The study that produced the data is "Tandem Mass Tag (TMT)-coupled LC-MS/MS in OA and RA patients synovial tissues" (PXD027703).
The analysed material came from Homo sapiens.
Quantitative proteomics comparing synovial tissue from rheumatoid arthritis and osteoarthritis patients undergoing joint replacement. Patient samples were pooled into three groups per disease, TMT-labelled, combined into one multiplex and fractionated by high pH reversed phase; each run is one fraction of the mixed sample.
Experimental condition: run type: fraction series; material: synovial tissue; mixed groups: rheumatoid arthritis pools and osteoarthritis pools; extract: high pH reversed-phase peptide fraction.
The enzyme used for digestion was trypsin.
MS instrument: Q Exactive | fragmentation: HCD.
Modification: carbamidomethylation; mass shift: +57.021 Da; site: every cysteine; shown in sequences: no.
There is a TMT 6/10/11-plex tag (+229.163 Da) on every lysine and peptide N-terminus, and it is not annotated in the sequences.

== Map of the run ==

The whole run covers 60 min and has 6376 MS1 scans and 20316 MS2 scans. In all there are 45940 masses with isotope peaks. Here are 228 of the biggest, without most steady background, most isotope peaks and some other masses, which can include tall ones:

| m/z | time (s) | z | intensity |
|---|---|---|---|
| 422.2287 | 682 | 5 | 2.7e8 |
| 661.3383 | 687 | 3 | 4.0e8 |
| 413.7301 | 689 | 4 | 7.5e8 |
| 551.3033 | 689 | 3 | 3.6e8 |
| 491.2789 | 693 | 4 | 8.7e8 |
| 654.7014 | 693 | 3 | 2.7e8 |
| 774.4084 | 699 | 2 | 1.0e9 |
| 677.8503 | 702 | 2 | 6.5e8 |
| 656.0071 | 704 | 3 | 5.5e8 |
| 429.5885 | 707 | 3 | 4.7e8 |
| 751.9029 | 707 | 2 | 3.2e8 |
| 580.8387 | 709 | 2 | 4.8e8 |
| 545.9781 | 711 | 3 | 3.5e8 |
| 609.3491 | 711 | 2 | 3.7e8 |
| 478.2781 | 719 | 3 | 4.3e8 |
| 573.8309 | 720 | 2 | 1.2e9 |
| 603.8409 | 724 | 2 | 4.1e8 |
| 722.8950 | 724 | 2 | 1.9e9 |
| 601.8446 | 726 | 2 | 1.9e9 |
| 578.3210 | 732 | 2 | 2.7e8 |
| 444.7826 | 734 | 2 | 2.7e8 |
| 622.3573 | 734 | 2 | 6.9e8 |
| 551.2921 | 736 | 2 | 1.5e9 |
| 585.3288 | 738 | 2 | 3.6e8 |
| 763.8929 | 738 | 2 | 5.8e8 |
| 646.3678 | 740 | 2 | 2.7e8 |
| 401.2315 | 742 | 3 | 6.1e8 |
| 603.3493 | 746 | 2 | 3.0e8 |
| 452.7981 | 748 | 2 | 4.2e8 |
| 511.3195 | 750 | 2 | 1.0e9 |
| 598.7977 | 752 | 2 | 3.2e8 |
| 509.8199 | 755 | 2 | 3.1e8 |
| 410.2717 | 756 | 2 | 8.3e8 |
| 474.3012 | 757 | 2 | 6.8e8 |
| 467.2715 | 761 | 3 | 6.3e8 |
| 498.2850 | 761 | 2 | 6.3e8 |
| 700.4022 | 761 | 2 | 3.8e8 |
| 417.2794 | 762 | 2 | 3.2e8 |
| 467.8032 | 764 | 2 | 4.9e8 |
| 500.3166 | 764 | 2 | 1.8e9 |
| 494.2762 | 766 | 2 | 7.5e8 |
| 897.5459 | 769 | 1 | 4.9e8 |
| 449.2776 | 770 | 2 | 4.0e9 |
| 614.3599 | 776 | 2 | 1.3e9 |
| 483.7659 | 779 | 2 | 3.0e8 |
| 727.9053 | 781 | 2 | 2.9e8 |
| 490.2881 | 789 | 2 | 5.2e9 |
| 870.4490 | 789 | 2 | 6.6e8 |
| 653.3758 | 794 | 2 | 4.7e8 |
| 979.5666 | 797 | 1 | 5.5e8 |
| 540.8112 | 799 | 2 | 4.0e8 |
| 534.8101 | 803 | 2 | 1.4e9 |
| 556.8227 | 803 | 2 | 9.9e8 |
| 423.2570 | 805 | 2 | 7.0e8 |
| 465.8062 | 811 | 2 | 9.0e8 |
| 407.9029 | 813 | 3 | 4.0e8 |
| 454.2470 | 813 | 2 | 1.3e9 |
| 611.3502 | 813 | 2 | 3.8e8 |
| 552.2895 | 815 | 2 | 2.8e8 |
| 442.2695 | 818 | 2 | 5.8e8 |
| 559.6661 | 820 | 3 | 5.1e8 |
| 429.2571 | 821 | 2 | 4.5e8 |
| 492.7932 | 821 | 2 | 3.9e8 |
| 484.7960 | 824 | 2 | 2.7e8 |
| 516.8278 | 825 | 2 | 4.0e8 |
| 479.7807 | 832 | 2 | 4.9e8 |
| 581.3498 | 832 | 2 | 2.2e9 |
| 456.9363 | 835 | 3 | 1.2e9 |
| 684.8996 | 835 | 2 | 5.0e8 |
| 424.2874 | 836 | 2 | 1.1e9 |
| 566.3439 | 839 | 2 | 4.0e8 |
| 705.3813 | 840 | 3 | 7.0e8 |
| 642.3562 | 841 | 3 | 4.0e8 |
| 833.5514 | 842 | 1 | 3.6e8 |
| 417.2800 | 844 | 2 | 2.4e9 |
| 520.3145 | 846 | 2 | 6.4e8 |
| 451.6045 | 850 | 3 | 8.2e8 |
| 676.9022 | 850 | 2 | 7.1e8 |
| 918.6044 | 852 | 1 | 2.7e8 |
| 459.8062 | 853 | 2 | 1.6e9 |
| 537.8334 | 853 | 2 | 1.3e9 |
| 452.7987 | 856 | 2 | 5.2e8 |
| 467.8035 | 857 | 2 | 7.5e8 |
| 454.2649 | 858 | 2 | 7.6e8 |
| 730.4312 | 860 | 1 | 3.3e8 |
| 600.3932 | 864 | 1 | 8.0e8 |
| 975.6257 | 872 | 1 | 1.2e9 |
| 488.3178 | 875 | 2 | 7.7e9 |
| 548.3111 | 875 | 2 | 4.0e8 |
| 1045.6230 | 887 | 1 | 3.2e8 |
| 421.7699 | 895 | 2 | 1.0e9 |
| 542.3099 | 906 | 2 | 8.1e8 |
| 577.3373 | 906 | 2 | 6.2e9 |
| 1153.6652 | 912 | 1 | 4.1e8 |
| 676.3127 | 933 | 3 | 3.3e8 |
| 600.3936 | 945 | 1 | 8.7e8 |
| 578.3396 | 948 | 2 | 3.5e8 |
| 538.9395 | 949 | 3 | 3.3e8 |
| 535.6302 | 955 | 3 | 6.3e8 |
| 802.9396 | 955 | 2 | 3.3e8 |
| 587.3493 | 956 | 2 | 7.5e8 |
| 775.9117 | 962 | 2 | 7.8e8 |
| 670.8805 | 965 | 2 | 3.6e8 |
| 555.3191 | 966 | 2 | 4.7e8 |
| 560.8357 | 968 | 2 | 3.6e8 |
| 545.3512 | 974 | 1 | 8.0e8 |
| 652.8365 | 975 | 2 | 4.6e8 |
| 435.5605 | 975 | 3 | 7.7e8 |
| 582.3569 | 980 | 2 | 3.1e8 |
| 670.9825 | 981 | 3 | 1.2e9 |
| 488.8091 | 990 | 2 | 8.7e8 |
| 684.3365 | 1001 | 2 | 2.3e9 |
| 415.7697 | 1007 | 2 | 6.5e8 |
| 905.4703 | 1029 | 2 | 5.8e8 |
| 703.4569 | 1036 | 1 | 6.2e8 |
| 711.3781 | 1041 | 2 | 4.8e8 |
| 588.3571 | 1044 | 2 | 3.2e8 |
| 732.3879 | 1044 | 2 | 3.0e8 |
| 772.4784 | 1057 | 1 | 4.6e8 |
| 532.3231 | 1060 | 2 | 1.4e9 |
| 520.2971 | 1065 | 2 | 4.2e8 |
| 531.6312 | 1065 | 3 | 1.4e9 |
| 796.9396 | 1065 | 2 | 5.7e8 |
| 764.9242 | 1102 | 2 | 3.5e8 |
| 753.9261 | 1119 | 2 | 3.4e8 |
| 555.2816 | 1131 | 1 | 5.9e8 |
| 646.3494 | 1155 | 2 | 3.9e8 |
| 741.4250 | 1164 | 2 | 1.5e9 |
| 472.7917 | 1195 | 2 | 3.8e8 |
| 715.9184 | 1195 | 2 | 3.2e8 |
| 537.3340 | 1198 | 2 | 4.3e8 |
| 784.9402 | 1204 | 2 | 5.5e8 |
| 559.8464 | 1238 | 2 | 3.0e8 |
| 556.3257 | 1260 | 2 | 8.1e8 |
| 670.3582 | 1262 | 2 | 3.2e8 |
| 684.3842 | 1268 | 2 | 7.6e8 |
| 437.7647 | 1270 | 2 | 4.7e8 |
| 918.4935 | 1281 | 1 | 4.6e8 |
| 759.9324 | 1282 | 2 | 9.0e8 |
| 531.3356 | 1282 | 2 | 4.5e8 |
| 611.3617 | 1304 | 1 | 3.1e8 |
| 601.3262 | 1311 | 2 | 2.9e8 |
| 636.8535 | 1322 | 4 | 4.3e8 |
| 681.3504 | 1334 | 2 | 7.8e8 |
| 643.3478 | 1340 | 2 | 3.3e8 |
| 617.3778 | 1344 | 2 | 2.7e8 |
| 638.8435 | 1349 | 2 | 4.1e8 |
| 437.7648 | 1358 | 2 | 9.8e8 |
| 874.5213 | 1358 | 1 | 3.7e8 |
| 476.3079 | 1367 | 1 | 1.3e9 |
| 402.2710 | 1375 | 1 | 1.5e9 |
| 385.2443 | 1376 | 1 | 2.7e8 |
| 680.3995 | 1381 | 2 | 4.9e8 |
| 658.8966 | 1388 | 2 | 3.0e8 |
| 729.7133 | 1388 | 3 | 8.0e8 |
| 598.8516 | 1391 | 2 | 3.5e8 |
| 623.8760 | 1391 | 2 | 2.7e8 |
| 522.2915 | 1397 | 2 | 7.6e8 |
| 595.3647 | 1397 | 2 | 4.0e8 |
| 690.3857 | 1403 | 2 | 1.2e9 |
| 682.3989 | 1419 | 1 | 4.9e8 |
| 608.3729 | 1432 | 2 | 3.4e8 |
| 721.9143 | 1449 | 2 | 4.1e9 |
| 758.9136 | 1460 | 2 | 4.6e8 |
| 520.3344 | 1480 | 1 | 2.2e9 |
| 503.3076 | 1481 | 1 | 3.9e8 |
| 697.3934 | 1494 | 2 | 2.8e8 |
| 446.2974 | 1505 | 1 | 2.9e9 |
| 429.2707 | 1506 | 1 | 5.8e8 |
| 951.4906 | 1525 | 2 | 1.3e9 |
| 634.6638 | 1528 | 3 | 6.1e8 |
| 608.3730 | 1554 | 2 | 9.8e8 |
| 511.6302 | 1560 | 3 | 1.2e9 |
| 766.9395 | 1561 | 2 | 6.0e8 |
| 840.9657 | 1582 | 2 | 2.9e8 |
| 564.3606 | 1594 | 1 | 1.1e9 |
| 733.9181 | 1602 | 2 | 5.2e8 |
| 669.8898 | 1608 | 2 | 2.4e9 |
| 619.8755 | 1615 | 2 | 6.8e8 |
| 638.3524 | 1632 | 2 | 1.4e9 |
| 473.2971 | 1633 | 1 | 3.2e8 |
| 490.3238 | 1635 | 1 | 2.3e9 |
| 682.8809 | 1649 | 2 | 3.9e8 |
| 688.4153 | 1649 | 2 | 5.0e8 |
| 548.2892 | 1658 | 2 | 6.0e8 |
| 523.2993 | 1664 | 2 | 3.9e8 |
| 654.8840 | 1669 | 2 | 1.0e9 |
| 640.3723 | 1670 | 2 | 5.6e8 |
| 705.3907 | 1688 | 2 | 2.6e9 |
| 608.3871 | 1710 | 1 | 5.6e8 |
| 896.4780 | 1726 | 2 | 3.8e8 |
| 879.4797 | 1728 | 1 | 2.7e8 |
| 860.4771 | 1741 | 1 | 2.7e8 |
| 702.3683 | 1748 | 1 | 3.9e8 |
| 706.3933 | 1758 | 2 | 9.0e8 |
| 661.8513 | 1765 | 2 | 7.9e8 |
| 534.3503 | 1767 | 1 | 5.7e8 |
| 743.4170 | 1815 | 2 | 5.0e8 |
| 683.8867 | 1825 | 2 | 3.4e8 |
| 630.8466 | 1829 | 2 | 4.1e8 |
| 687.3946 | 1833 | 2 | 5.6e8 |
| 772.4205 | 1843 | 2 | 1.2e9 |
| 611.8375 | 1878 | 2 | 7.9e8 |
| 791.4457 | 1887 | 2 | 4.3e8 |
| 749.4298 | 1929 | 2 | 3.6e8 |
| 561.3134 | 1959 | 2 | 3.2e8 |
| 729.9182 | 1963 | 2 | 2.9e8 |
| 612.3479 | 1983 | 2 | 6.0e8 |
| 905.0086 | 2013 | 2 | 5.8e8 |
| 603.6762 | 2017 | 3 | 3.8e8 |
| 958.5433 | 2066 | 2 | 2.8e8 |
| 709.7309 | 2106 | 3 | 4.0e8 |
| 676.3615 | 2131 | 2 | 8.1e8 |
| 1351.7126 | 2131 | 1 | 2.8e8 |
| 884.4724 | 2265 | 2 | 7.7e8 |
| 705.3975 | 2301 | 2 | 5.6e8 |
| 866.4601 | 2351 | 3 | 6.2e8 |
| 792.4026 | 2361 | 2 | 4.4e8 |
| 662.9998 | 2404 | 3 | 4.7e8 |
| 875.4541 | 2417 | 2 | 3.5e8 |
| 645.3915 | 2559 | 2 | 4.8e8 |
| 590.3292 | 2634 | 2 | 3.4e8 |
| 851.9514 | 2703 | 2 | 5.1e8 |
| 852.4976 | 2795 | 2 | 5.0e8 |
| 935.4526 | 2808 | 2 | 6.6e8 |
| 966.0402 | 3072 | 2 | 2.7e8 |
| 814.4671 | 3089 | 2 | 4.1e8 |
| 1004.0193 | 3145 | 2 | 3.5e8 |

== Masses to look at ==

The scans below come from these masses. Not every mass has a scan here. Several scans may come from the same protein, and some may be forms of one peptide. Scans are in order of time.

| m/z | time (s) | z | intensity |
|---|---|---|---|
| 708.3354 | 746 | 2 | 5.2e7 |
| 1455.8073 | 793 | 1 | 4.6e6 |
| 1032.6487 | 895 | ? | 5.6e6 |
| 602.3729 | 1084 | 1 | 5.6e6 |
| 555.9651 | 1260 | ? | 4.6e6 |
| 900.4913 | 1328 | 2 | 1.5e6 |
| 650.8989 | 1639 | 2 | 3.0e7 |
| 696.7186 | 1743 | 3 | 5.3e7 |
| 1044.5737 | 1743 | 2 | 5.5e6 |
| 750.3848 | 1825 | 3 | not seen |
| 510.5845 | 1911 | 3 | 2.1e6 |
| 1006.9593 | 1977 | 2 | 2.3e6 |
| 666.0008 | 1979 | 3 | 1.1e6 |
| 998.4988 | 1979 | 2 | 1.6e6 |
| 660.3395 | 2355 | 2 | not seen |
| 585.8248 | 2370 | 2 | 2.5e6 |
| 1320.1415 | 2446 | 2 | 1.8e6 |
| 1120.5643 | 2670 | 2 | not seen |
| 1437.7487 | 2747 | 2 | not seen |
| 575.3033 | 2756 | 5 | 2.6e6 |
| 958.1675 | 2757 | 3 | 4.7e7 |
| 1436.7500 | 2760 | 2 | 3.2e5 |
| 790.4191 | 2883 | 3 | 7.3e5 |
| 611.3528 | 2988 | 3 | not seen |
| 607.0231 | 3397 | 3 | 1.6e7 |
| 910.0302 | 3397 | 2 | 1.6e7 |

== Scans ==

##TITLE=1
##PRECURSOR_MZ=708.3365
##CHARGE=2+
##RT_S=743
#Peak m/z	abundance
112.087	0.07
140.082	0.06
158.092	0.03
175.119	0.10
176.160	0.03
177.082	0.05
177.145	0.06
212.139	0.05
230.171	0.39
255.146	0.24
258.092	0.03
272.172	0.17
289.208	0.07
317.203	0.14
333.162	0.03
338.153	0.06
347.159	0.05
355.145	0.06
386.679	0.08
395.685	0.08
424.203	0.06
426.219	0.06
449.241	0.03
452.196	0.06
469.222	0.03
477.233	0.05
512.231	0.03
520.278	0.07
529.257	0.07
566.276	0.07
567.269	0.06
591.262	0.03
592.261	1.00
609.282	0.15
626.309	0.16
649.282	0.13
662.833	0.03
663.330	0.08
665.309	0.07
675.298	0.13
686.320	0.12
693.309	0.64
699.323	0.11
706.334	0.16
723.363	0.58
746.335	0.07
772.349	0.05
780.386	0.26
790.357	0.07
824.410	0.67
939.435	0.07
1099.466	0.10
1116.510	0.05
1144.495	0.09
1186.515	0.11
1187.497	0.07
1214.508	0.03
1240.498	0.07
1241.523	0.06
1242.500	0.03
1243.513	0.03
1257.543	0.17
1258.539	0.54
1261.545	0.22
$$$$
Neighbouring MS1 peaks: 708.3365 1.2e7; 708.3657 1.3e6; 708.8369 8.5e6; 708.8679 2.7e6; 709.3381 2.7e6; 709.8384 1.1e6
Fragment annotation:
- 175.12: y1 +R
- 272.17: y2 +P
- 529.26: y4 +PC
- 626.31: y5 +P
- 723.36: y6 +P
- 824.41: y7 +T
- 939.44: y8 +D
- 1099.47: y9 +C
- 317.20: b1 +S
- 477.23: b2 +C
- 592.26: b3 +D
- 693.31: b4 +T
- 790.36: b5 +P
- 1144.50: b8 +PPC
- 158.09: y1-NH3
- 255.15: y2-NH3
- 512.23: y4-NH3
- 609.28: y5-NH3
- 706.33: y6-NH3
- 675.30: b4-H2O
- 772.35: b5-H2O
- 289.21: a1
- 449.24: a2
- 665.31: a4
- 1116.51: a8
- 699.32: p-H2O^2+
- 258.09: int. PC
- 355.15: int. PPC
- 452.20: int. PPPC
- 112.09: R-NH3 immonium
- 230.17: intact tag
Best candidate: SCDTPPPCPR
Assignment confidence: 99%

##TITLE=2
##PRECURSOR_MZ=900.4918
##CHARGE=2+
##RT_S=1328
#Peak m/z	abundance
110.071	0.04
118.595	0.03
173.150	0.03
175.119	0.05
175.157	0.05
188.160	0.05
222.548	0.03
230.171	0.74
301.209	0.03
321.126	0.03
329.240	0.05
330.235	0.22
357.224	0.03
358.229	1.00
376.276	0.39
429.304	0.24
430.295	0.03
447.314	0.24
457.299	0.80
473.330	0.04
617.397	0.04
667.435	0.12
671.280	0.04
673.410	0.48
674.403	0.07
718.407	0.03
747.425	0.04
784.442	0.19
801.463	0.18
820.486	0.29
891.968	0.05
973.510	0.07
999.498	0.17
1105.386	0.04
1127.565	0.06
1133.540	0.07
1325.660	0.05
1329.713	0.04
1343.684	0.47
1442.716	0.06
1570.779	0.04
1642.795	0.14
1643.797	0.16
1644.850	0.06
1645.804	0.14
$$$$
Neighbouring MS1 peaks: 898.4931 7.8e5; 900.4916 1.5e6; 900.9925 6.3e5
Fragment annotation:
- 376.28: y1 +K
- 447.31: y2 +A
- 673.41: y4 +PE
- 801.46: y5 +Q
- 973.51: y7 +GD
- 1133.54: y8 +C
- 1343.68: y10 +PI
- 358.23: b1 +Q
- 457.30: b2 +V
- 667.44: b4 +PI
- 1127.57: b8
- 784.44: y5-NH3
- 1325.66: y10-H2O
- 330.24: a1
- 429.30: a2
- 891.97: p-NH3^2+
- 671.28: int. PICGDQ
- 230.17: intact tag
Best candidate: QVPICGDQPEAK
Assignment confidence: 99%

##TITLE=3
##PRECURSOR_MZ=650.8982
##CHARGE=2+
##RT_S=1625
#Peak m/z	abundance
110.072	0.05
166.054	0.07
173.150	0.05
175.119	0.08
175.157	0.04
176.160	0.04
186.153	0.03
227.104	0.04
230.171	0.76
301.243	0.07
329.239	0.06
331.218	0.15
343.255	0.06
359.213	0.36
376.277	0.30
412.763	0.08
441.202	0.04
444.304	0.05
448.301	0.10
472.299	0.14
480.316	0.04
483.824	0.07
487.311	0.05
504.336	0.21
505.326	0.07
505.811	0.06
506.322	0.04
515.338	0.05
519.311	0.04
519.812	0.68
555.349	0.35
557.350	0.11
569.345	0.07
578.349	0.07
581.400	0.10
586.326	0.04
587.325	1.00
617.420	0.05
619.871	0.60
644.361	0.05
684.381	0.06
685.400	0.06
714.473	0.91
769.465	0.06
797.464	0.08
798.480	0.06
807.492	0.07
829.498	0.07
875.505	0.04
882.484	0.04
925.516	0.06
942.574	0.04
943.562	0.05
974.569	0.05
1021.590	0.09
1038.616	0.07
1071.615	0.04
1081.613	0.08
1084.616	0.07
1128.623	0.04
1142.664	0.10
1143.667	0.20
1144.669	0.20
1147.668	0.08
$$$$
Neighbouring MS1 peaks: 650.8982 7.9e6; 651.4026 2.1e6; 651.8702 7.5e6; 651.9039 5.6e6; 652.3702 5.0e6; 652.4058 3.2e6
Fragment annotation:
- 376.28: y1 +K
- 504.34: y2 +Q
- 617.42: y3 +I
- 714.47: y4 +P
- 829.50: y5 +D
- 359.21: b1 +E
- 472.30: b2 +L
- 587.33: b3 +D
- 684.38: b4 +P
- 797.46: b5 +I
- 925.52: b6 +Q
- 487.31: y2-NH3
- 331.22: a1
- 444.30: a2
- 769.47: a5
- 230.17: intact tag
Best candidate: ELDPIQK
Assignment confidence: 99%

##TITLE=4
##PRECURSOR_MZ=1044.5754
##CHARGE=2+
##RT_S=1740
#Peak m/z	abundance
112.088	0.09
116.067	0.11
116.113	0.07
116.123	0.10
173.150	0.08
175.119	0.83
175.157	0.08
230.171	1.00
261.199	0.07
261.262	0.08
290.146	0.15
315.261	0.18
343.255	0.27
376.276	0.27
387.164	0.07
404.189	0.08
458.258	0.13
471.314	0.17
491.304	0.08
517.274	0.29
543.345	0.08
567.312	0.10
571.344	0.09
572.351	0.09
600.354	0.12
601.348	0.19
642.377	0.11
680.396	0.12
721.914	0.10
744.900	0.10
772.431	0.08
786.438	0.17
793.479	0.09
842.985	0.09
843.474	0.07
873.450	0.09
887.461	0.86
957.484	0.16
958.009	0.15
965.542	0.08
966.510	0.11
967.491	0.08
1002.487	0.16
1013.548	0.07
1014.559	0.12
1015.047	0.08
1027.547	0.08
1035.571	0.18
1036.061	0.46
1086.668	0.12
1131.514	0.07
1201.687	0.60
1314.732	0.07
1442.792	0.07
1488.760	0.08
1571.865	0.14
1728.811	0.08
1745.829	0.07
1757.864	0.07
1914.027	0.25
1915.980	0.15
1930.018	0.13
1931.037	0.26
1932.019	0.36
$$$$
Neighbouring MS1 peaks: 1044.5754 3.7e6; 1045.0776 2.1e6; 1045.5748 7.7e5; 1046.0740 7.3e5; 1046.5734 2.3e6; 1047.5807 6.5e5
Fragment annotation:
- 175.12: y1 +R
- 290.15: y2 +D
- 404.19: y3 +N
- 517.27: y4 +L
- 887.46: y7 +LQE
- 1002.49: y8 +D
- 744.90: y10^2+ +KE
- 873.45: y12^2+ +QE
- 343.26: b1 +L
- 471.31: b2 +Q
- 600.35: b3 +E
- 1086.67: b5 +KE
- 1201.69: b6 +D
- 601.35: b6^2+
- 721.91: b8^2+ +LQ
- 1571.87: b9 +E
- 786.44: b9^2+
- 842.99: b10^2+ +L
- 1914.03: b12 +ND
- 387.16: y3-NH3
- 315.26: a1
- 1035.57: p-H2O^2+
- 1036.06: p-NH3^2+
- 112.09: R-NH3 immonium
- 230.17: intact tag
Best candidate: LQEKEDLQELNDR
Assignment confidence: 99%

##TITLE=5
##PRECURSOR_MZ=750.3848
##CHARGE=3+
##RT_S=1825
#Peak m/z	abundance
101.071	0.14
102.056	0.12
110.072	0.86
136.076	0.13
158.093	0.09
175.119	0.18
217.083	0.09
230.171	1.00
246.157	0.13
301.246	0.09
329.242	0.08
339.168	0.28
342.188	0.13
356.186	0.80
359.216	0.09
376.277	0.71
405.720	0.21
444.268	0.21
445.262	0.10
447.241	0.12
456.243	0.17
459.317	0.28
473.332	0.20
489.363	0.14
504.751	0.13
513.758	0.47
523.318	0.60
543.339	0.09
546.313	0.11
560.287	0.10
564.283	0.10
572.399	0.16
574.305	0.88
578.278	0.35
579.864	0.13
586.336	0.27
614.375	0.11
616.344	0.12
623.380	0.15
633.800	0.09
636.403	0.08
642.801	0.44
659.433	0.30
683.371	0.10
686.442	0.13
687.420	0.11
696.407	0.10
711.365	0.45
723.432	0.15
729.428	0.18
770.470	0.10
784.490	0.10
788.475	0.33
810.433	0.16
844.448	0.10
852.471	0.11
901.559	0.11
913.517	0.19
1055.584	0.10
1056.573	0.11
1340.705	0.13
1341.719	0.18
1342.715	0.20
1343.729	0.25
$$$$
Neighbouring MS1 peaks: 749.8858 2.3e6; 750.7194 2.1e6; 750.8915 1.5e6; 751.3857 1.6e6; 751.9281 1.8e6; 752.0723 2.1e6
Fragment annotation:
- 376.28: y1 +K
- 523.32: y2 +M[Oxidation]
- 636.40: y3 +L
- 723.43: y4 +S
- 852.47: y5 +E
- 445.26: b3 +ASG
- 574.31: b4 +E
- 711.37: b5 +H
- 356.19: b5^2+
- 810.43: b6 +V
- 405.72: b6^2+
- 456.24: b7^2+ +T
- 513.76: b8^2+ +D
- 578.28: b9^2+ +E
- 642.80: b10^2+ +E
- 459.32: y2-CH4SO
- 572.40: y3-CH4SO
- 659.43: y4-CH4SO
- 788.48: y5-CH4SO
- 901.56: y6-CH4SO
- 447.24: b7-H2O^2+
- 504.75: b8-H2O^2+
- 633.80: b10-H2O^2+
- 546.31: a4
- 683.37: a5
- 217.08: int. TD
- 102.06: E immonium
- 110.07: H immonium
- 230.17: intact tag
Best candidate: ASGEHVTDEEIESLM[Oxidation]K
Assignment confidence: 99%
Likely also present: VDVIQEPGLSGR, charge 2, m/z 749.93; its peaks: y1 175.12, b2 444.27, b3 543.34, y6 586.34, b6 913.52, y10 1055.58

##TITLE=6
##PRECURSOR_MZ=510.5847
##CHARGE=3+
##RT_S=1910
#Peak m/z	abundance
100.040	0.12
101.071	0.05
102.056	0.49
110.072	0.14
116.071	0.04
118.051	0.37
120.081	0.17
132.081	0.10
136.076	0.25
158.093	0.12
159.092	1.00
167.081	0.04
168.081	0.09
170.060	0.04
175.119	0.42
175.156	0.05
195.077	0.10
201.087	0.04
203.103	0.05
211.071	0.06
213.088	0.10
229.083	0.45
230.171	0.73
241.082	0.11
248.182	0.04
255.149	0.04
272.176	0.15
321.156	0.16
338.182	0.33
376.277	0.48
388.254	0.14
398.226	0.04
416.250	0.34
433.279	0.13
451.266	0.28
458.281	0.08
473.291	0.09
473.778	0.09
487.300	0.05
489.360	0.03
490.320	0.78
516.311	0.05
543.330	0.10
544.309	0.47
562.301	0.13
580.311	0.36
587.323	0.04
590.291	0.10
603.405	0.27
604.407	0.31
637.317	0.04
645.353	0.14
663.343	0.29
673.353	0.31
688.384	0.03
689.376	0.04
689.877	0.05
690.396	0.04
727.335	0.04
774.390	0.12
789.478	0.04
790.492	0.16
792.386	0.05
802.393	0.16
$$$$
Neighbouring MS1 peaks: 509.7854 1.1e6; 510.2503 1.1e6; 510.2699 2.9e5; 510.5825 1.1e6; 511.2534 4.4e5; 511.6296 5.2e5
Fragment annotation:
- 175.12: y1 +R
- 338.18: y2 +Y
- 451.27: y3 +L
- 580.31: y4 +E
- 416.25: b1 +W
- 544.31: b2 +Q
- 673.35: b3 +E
- 802.39: b4 +E
- 158.09: y1-NH3
- 321.16: y2-NH3
- 562.30: y4-H2O
- 663.34: y5-CH4SO
- 792.39: y6-CH4SO
- 388.25: a1
- 516.31: a2
- 645.35: a3
- 101.07: Q immonium
- 102.06: E immonium
- 136.08: Y immonium
- 159.09: W immonium
- 230.17: intact tag
Best candidate: WQEEM[Oxidation]ELYR with an M+1 precursor
Assignment confidence: 99%

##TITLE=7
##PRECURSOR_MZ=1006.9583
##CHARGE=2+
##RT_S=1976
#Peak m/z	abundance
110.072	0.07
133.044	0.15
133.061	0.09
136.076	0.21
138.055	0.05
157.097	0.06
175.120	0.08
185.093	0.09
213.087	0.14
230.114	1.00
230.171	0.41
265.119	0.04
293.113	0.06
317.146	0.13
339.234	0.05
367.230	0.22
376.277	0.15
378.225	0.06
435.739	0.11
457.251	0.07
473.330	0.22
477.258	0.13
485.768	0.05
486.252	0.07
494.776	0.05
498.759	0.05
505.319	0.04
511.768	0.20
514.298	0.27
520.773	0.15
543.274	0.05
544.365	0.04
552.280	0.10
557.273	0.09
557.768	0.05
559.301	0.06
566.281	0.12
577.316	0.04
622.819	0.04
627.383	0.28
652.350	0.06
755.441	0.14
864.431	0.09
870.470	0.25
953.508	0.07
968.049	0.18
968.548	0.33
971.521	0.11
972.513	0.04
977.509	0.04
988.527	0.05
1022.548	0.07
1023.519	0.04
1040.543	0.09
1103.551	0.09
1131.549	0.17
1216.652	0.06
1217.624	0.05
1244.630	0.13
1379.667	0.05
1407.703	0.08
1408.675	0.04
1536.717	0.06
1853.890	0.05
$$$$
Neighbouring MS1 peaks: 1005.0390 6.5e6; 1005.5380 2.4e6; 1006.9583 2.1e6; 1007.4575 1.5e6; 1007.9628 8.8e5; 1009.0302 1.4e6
Fragment annotation:
- 133.06: y1 +N
- 230.11: y2 +P
- 317.15: y3 +S
- 367.23: b1 +H
- 514.30: b2 +F
- 627.38: b3 +I
- 755.44: b4 +Q
- 870.47: b5 +D
- 971.52: b6 +T
- 1131.55: b7 +C
- 566.28: b7^2+
- 1244.63: b8 +L
- 622.82: b8^2+
- 1407.70: b9 +Y
- 213.09: y2-NH3
- 953.51: b6-H2O
- 557.27: b7-H2O^2+
- 557.77: b7-NH3^2+
- 339.23: a1
- 1103.55: a7
- 157.10: int. SP-CO
- 185.09: int. SP
- 265.12: int. YE-CO
- 293.11: int. YE
- 110.07: H immonium
- 133.04: C(cam) immonium
- 136.08: Y immonium
- 230.17: intact tag
Best candidate: HFIQDTCLYECSPN
Assignment confidence: 99%

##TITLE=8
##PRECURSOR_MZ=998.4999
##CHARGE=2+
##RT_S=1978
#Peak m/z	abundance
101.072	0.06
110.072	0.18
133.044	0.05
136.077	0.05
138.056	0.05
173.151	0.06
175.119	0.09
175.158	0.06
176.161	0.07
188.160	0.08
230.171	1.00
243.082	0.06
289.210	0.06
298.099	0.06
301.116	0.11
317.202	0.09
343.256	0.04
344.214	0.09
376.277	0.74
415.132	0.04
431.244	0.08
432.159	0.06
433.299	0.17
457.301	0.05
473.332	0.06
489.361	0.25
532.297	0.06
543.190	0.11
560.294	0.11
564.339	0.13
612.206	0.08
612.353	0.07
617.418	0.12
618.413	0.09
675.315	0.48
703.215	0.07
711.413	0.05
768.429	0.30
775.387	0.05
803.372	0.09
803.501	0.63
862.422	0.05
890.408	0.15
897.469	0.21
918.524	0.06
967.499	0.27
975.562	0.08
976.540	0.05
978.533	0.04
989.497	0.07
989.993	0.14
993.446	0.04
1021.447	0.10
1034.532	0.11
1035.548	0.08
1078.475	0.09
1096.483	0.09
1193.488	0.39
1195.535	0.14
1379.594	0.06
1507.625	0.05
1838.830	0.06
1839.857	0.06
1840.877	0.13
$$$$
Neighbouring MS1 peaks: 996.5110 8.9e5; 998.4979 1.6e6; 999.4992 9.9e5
Fragment annotation:
- 376.28: y1 +K
- 489.36: y2 +I
- 617.42: y3 +Q
- 803.50: y4 +W
- 918.52: y5 +N[Deamidated]
- 317.20: b1 +S
- 431.24: b2 +N
- 560.29: b3 +E
- 675.32: b4 +D
- 803.37: b5 +Q
- 890.41: b6 +S
- 1021.45: b7 +M
- 1078.48: b8 +G
- 1193.49: b9 +N[Deamidated]
- 1379.59: b10 +W
- 1507.63: b11 +Q
- 289.21: a1
- 532.30: a3
- 993.45: a7
- 989.50: p-H2O^2+
- 989.99: p-NH3^2+
- 101.07: Q immonium
- 230.17: intact tag
Best candidate: SNEDQSMGN[Deamidated]WQIK
Assignment confidence: 99%

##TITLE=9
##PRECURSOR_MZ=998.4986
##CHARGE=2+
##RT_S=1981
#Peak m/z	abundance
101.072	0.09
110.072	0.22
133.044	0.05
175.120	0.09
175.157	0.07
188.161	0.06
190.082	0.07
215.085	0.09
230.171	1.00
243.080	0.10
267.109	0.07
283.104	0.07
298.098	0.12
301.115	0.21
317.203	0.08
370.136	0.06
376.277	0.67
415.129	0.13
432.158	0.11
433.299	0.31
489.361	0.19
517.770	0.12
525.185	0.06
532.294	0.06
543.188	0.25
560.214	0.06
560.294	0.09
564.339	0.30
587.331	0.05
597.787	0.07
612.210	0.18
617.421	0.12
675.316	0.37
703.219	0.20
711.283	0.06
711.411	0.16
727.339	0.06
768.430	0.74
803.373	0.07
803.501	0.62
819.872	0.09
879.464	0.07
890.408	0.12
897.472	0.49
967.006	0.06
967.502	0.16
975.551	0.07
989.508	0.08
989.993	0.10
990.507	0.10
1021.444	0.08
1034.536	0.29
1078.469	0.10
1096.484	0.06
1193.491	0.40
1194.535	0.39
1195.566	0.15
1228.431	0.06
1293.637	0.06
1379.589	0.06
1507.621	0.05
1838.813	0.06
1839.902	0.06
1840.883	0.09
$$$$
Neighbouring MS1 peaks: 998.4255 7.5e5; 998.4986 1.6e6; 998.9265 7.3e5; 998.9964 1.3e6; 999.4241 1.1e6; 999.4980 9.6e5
The same precursor as scan 8 and at about the same time. Shared peaks include scan 8's b8, b9, b10, b11, y1, y2, y3 and y4.
Fragment annotation:
- 376.28: y1 +K
- 489.36: y2 +I
- 617.42: y3 +Q
- 803.50: y4 +W
- 975.55: y6 +GN[Deamidated]
- 317.20: b1 +S
- 560.29: b3 +NE
- 675.32: b4 +D
- 803.37: b5 +Q
- 890.41: b6 +S
- 1021.44: b7 +M
- 1078.47: b8 +G
- 1193.49: b9 +N[Deamidated]
- 1379.59: b10 +W
- 1507.62: b11 +Q
- 532.29: a3
- 989.99: p-NH3^2+
- 101.07: Q immonium
- 230.17: intact tag
Best candidate: SNEDQSMGN[Deamidated]WQIK
Assignment confidence: 99%

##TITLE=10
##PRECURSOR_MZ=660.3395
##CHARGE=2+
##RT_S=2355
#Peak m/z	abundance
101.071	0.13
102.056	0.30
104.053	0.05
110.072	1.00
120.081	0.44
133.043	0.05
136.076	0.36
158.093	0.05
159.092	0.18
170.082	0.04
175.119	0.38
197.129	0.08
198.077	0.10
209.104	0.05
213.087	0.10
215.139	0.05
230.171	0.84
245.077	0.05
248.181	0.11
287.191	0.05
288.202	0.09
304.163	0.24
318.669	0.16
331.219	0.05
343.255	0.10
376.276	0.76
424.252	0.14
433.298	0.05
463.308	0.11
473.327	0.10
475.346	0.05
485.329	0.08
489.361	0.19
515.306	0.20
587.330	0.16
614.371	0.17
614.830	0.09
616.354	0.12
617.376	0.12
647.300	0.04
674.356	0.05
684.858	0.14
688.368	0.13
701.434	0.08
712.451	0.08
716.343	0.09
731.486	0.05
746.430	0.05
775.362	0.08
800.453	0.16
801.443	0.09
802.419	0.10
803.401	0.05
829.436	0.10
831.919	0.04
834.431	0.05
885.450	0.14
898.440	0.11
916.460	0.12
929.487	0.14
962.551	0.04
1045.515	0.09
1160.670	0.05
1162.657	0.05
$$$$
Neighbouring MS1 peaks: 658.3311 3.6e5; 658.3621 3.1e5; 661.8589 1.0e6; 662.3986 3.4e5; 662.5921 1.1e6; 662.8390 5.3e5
Fragment annotation:
- 175.12: y1 +R
- 304.16: y2 +E
- 343.26: b1 +L
- 616.35: b4 +ESG
- 158.09: y1-NH3
- 102.06: E immonium
- 230.17: intact tag
Best candidate: LESGREDER
Assignment confidence: 65%
Other candidates: anything else - 35%

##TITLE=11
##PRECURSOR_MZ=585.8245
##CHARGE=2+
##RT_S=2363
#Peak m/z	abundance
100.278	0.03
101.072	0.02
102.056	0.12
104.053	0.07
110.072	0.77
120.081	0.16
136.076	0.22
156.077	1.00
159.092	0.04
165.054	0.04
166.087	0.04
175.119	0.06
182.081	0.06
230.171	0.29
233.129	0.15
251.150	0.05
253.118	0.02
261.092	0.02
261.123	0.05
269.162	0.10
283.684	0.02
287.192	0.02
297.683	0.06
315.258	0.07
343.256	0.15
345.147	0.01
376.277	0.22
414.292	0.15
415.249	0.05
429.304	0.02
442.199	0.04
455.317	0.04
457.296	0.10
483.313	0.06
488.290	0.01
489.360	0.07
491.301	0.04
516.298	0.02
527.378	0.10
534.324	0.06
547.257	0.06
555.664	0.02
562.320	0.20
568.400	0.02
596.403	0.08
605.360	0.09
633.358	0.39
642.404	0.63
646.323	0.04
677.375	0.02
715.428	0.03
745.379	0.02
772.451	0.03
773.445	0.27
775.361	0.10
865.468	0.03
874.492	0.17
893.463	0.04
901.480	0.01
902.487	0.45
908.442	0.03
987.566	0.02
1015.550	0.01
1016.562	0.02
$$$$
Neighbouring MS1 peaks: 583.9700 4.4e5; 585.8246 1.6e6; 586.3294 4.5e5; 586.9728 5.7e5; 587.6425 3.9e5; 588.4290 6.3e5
Fragment annotation:
- 156.08: y1 +H
- 269.16: y2 +I
- 343.26: b1 +L
- 414.29: b2 +A
- 527.38: b3 +L
- 642.40: b4 +D
- 773.45: b5 +M
- 902.49: b6 +E
- 251.15: y2-H2O
- 315.26: a1
- 874.49: a6
- 261.09: int. ME
- 102.06: E immonium
- 104.05: M immonium
- 110.07: H immonium
- 230.17: intact tag
Best candidate: LALDMEIH
Assignment confidence: 99%

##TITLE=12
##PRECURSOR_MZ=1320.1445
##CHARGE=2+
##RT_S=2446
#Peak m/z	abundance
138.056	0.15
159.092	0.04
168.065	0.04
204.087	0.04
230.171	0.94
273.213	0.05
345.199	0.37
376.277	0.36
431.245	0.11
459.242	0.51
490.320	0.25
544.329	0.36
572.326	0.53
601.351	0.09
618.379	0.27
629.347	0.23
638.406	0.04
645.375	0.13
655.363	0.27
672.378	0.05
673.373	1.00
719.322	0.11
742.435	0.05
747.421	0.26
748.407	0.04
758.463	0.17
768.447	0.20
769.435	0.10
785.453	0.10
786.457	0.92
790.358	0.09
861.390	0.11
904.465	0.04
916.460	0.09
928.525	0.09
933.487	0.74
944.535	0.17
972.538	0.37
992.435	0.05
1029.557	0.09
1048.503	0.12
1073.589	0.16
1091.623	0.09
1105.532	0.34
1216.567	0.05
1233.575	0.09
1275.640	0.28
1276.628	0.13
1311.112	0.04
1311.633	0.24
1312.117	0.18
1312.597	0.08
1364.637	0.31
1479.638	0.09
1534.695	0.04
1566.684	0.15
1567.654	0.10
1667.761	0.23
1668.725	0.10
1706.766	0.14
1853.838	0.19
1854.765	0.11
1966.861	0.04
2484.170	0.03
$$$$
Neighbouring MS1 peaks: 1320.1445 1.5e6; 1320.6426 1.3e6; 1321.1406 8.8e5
Fragment annotation:
- 376.28: y1 +K
- 490.32: y2 +N
- 618.38: y3 +Q
- 747.42: y4 +E
- 933.49: y6 +GE
- 1048.50: y7 +D
- 1105.53: y8 +G
- 1364.64: y10 +MQ
- 1566.68: y12 +SD
- 1667.76: y13 +T
- 1853.84: y14 +W
- 345.20: b1 +D
- 459.24: b2 +N
- 572.33: b3 +L
- 673.37: b4 +T
- 786.46: b5 +L
- 972.54: b6 +W
- 1073.59: b7 +T
- 1275.64: b9 +SD
- 601.35: y3-NH3
- 916.46: y6-NH3
- 1216.57: y9-NH3
- 655.36: b4-H2O
- 768.45: b5-H2O
- 769.44: b5-NH3
- 431.25: a2
- 544.33: a3
- 645.38: a4
- 758.46: a5
- 1311.63: p-NH3^2+
- 159.09: W immonium
- 230.17: intact tag
Best candidate: DNLTLWTSDMQGDGEEQNK
Assignment confidence: 99%

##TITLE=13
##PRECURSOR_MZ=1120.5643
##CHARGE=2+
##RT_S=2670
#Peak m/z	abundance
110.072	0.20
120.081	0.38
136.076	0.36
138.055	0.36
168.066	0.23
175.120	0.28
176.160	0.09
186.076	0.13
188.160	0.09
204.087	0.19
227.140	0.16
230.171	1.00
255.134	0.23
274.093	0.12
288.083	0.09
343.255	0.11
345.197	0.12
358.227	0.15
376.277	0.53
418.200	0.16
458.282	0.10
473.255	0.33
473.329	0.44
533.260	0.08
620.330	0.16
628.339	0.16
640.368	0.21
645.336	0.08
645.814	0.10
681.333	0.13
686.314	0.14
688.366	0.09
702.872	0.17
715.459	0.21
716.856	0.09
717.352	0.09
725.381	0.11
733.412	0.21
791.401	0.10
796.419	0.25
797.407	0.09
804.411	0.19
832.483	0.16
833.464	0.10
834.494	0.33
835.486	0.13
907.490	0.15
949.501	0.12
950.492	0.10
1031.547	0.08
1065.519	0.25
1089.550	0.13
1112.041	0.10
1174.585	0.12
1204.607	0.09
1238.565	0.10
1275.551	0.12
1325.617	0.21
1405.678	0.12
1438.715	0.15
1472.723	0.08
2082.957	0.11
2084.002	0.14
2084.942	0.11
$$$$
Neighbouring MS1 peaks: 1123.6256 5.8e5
Fragment annotation:
- 376.28: y1 +K
- 345.20: b1 +D
- 458.28: b2 +L
- 688.37: b4 +TE
- 1089.55: b7 +IQC
- 1112.04: p-NH3^2+
- 230.17: intact tag
Best candidate: DLTEIQCDMSDVN[Deamidated]LK
Assignment confidence: 40%
Other candidates: DLTEIQCDMSDVNLK with an M+1 precursor - 5%; anything else - 55%

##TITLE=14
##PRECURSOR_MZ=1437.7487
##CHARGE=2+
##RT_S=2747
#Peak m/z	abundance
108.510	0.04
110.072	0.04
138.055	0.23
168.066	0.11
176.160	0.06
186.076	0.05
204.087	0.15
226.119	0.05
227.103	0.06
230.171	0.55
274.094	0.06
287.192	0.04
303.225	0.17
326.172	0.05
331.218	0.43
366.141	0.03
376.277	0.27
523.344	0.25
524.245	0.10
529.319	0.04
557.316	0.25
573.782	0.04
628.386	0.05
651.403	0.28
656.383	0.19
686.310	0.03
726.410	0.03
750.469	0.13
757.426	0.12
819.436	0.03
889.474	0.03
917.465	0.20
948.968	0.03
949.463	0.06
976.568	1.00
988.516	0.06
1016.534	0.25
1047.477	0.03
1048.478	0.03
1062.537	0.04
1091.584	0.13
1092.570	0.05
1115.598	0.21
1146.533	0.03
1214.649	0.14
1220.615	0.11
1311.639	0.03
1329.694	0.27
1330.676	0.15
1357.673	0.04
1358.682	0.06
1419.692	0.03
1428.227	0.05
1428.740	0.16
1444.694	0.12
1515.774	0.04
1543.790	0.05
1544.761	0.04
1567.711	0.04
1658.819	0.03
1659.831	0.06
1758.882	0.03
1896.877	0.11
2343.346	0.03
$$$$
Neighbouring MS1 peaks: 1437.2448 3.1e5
Fragment annotation:
- 376.28: y1 +K
- 523.34: y2 +F
- 651.40: y3 +Q
- 750.47: y4 +V
- 976.57: y6 +PE
- 1091.58: y7 +D
- 1220.62: y8 +E
- 1357.67: y9 +H
- 1543.79: y11 +VS
- 1658.82: y12 +D
- 331.22: b1 +T
- 557.32: b3 +PE
- 656.38: b4 +V
- 757.43: b5 +T
- 917.47: b6 +C
- 1016.53: b7 +V
- 1115.60: b8 +V
- 1214.65: b9 +V
- 1329.69: b10 +D
- 1428.74: b11 +V
- 1515.77: b12 +S
- 948.97: b15^2+ +HED
- 303.23: a1
- 529.32: a3
- 628.39: a4
- 1428.23: p-NH3^2+
- 227.10: int. PE
- 326.17: int. PEV
- 110.07: H immonium
- 230.17: intact tag
- 949.46: b15^2+ iso1
- 1358.68: y9 iso1
- 1659.83: y12 iso1
Best candidate: TPEVTCVVVDVSHEDPEVQFK with an M+2 precursor
Assignment confidence: 99%

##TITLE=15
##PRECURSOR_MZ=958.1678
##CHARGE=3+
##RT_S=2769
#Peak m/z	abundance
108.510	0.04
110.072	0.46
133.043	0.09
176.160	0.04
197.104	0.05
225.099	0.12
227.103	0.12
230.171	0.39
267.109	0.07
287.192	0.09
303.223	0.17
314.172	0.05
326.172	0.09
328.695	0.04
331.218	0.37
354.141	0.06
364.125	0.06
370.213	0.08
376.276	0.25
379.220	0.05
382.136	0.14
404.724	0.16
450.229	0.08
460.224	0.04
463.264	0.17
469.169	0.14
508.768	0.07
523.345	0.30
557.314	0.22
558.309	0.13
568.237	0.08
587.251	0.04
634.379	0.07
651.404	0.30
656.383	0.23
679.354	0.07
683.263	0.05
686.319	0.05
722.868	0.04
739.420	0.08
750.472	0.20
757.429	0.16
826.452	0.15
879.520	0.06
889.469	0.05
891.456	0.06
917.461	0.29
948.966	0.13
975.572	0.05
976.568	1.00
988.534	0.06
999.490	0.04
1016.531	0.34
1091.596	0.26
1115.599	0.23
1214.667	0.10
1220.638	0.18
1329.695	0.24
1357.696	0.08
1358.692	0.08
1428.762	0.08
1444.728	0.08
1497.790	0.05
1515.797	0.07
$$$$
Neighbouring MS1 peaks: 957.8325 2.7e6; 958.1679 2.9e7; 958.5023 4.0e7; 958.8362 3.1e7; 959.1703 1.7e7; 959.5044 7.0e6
Fragment annotation:
- 376.28: y1 +K
- 523.35: y2 +F
- 651.40: y3 +Q
- 750.47: y4 +V
- 879.52: y5 +E
- 976.57: y6 +P
- 1091.60: y7 +D
- 1220.64: y8 +E
- 1357.70: y9 +H
- 679.35: y9^2+
- 1444.73: y10 +S
- 722.87: y10^2+
- 331.22: b1 +T
- 557.31: b3 +PE
- 656.38: b4 +V
- 757.43: b5 +T
- 917.46: b6 +C
- 1016.53: b7 +V
- 1115.60: b8 +V
- 1214.67: b9 +V
- 1329.70: b10 +D
- 1428.76: b11 +V
- 1515.80: b12 +S
- 891.46: b14^2+ +HE
- 948.97: b15^2+ +D
- 634.38: y3-NH3
- 739.42: b5-H2O
- 1497.79: b12-H2O
- 303.22: a1
- 889.47: a6
- 988.53: a7
- 197.10: int. SH-CO
- 225.10: int. SH
- 227.10: int. PE
- 267.11: int. HE
- 314.17: int. VVD
- 326.17: int. PEV
- 354.14: int. SHE
- 364.13: int. HED-H2O
- 382.14: int. HED
- 460.22: int. VTCV
- 469.17: int. SHED
- 587.25: int. PEVTC
- 686.32: int. PEVTCV
- 110.07: H immonium
- 133.04: C(cam) immonium
- 230.17: intact tag
- 1358.69: y9 iso1
Best candidate: TPEVTCVVVDVSHEDPEVQFK
Assignment confidence: 99%

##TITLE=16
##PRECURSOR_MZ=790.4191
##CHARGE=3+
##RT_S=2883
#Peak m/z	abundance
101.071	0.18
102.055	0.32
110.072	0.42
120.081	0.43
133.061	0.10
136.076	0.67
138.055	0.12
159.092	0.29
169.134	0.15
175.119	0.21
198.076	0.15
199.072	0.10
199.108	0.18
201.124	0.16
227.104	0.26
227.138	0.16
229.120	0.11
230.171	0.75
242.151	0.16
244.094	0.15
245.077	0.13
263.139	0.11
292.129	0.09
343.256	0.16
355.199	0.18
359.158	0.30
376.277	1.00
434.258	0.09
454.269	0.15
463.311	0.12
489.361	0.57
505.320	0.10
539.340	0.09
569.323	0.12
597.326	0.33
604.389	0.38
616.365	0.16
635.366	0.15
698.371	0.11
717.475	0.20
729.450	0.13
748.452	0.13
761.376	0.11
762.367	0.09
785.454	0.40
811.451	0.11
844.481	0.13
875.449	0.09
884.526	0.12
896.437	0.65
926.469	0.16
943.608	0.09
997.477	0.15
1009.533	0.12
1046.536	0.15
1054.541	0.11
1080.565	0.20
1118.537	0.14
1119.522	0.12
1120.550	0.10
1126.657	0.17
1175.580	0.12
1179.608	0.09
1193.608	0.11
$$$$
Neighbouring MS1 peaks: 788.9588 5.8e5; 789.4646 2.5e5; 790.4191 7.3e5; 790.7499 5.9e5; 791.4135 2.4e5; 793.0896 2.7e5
Fragment annotation:
- 376.28: y1 +K
- 489.36: y2 +I
- 604.39: y3 +D
- 717.48: y4 +L
- 762.37: b4
- 875.45: b5 +L
- 1119.52: b7 +DE
- 698.37: b4-CH4SO
- 811.45: b5-CH4SO
- 101.07: Q immonium
- 102.06: E immonium
- 136.08: Y immonium
- 230.17: intact tag
Best candidate: M[Oxidation]QQ[Deamidated]QLDEYQELLDIK
Assignment confidence: 35%
Other candidates: M[Oxidation]QQQ[Deamidated]LDEYQELLDIK - 30%; M[Oxidation]Q[Deamidated]QQLDEYQELLDIK - 30%

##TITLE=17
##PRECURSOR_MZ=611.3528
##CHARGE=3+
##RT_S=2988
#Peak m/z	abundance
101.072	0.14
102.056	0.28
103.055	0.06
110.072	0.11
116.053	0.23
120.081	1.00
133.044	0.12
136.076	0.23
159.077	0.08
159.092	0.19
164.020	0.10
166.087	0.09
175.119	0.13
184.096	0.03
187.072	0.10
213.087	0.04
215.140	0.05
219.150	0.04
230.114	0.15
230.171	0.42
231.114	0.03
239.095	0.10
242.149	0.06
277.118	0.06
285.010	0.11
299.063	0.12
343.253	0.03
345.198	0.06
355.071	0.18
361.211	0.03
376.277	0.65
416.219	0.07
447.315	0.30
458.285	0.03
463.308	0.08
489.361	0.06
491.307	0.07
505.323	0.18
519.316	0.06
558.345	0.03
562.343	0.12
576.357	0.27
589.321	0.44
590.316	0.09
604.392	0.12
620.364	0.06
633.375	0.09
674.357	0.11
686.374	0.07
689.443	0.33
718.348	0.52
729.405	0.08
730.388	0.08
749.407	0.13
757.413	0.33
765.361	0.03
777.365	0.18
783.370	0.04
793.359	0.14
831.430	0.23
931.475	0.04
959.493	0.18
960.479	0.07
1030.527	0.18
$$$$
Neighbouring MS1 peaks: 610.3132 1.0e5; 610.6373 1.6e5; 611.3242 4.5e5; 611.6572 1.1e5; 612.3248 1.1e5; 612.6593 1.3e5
Fragment annotation:
- 376.28: y1 +K
- 447.32: y2 +A
- 576.36: y3 +E
- 689.44: y4 +L
- 718.35: b4
- 831.43: b5 +L
- 959.49: b6 +Q
- 1030.53: b7 +A
- 558.35: y3-H2O
- 101.07: Q immonium
- 102.06: E immonium
- 230.17: intact tag
Best candidate: TEEELQAILEAK
Assignment confidence: 99%

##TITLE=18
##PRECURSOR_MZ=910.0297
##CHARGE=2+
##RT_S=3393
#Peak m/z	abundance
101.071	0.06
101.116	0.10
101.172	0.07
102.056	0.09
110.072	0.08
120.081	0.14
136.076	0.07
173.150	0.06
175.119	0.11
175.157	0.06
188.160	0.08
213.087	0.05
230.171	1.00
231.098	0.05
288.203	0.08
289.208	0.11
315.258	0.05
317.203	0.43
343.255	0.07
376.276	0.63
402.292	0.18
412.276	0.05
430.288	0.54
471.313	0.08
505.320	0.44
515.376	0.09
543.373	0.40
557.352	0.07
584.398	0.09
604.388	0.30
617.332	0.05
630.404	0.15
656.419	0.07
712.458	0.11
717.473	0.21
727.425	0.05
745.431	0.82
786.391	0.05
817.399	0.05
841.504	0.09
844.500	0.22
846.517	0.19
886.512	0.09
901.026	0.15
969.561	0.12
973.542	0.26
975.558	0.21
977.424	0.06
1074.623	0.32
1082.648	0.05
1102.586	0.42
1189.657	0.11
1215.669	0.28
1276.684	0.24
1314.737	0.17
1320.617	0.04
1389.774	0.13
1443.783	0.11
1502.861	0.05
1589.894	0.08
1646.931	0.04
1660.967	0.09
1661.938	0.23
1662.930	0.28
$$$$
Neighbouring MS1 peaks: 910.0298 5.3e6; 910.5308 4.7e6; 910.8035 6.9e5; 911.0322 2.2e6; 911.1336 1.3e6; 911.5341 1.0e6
Fragment annotation:
- 376.28: y1 +K
- 505.32: y2 +E
- 604.39: y3 +V
- 717.47: y4 +L
- 846.52: y5 +E
- 975.56: y6 +E
- 1074.62: y7 +V
- 1189.66: y8 +D
- 1276.68: y9 +S
- 1389.77: y10 +L
- 1502.86: y11 +L
- 317.20: b1 +S
- 430.29: b2 +L
- 543.37: b3 +L
- 630.40: b4 +S
- 745.43: b5 +D
- 844.50: b6 +V
- 973.54: b7 +E
- 1102.59: b8 +E
- 1215.67: b9 +L
- 1314.74: b10 +V
- 1443.78: b11 +E
- 412.28: b2-H2O
- 727.43: b5-H2O
- 289.21: a1
- 402.29: a2
- 515.38: a3
- 901.03: p-H2O^2+
- 102.06: E immonium
- 230.17: intact tag
Best candidate: SLLSDVEELVEK
Assignment confidence: 99%

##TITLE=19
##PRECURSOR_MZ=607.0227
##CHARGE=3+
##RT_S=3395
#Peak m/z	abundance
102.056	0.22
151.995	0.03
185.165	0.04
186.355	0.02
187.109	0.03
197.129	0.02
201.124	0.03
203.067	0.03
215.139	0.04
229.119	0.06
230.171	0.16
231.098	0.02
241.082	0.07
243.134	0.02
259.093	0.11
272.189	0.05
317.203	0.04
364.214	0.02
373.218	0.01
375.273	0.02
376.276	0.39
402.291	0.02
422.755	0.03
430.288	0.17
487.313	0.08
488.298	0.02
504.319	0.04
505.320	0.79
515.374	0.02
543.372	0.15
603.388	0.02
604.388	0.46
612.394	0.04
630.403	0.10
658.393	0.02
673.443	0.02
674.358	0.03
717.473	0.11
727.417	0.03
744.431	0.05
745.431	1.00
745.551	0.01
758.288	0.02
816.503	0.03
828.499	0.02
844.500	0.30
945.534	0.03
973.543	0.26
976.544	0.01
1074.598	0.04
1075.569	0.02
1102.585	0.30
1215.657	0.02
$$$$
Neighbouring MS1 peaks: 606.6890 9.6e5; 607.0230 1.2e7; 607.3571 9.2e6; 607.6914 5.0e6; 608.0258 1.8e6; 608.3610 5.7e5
The same neutral mass as scan 18, at another charge and at about the same time. Shared peaks include scan 18's b5, b6, b7, b8, y1, y2, y3 and y4.
Fragment annotation:
- 376.28: y1 +K
- 505.32: y2 +E
- 604.39: y3 +V
- 717.47: y4 +L
- 317.20: b1 +S
- 430.29: b2 +L
- 543.37: b3 +L
- 630.40: b4 +S
- 745.43: b5 +D
- 844.50: b6 +V
- 973.54: b7 +E
- 1102.59: b8 +E
- 487.31: y2-H2O
- 828.50: y5-H2O
- 612.39: b4-H2O
- 727.42: b5-H2O
- 402.29: a2
- 515.37: a3
- 816.50: a6
- 1074.60: a8
- 201.12: int. LS
- 203.07: int. SD
- 215.14: int. EL-CO
- 229.12: int. VE
- 231.10: int. EE-CO
- 241.08: int. EE-H2O
- 243.13: int. EL
- 259.09: int. EE
- 102.06: E immonium
- 230.17: intact tag
Best candidate: SLLSDVEELVEK
Assignment confidence: 99%

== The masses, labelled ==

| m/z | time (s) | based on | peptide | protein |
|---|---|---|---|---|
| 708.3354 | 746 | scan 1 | SCDTPPPCPR | IGHG3 |
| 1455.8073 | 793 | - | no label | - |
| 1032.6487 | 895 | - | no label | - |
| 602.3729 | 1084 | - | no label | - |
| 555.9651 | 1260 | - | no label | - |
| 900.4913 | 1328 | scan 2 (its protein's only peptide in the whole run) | QVPICGDQPEAK | STEAP3 (rests on one peptide) |
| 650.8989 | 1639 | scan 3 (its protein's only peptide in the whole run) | ELDPIQK | ATP5PF (rests on one peptide) |
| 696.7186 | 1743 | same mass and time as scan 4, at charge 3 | LQEKEDLQELNDR | LMNA |
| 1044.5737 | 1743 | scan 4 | LQEKEDLQELNDR | LMNA |
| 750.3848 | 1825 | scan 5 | ASGEHVTDEEIESLM[Oxidation]K | TNNC2 |
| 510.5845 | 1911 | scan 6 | WQEEM[Oxidation]ELYR with an M+1 precursor | APOA1 |
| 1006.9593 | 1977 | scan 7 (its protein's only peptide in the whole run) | HFIQDTCLYECSPN | FOLR2 (or a close relative) (rests on one peptide) |
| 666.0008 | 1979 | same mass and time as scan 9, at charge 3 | SNEDQSMGN[Deamidated]WQIK | LMNA |
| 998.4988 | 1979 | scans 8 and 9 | SNEDQSMGN[Deamidated]WQIK | LMNA |
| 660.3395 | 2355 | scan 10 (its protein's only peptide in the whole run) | LESGREDER (uncertain) | HOOK2, if the peptide is right (rests on one peptide) |
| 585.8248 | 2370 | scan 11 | LALDMEIH | LMNA |
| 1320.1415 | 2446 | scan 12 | DNLTLWTSDMQGDGEEQNK | YWHAE |
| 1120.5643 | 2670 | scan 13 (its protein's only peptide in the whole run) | DLTEIQCDMSDVN[Deamidated]LK (only a guess) | MACF1, if the peptide is right (rests on one peptide) |
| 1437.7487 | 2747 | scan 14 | TPEVTCVVVDVSHEDPEVQFK with an M+2 precursor | IGHG3 |
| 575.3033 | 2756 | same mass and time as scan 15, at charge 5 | TPEVTCVVVDVSHEDPEVQFK | IGHG3 |
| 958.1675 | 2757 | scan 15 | TPEVTCVVVDVSHEDPEVQFK | IGHG3 |
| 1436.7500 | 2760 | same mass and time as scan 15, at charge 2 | TPEVTCVVVDVSHEDPEVQFK | IGHG3 |
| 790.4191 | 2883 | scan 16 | M[Oxidation]QQ[Deamidated]QLDEYQELLDIK (site uncertain) | LMNA |
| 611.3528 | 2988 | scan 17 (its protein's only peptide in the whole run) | TEEELQAILEAK | PPAN (rests on one peptide) |
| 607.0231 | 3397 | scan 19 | SLLSDVEELVEK | LAMA4 |
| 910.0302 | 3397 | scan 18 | SLLSDVEELVEK | LAMA4 |

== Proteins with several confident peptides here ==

- Scans 1, 14 and 15: 2 peptides of Immunoglobulin heavy constant gamma 3 (IGHG3, P01860). These scans cover residues 119-128 and 186-206 of its 446 residues.
- Scans 4, 8, 9, 11 and 16: 4 peptides of Prelamin-A/C (LMNA, P02545). These scans cover residues 29-41, 352-374 and 458-470 of its 664 residues.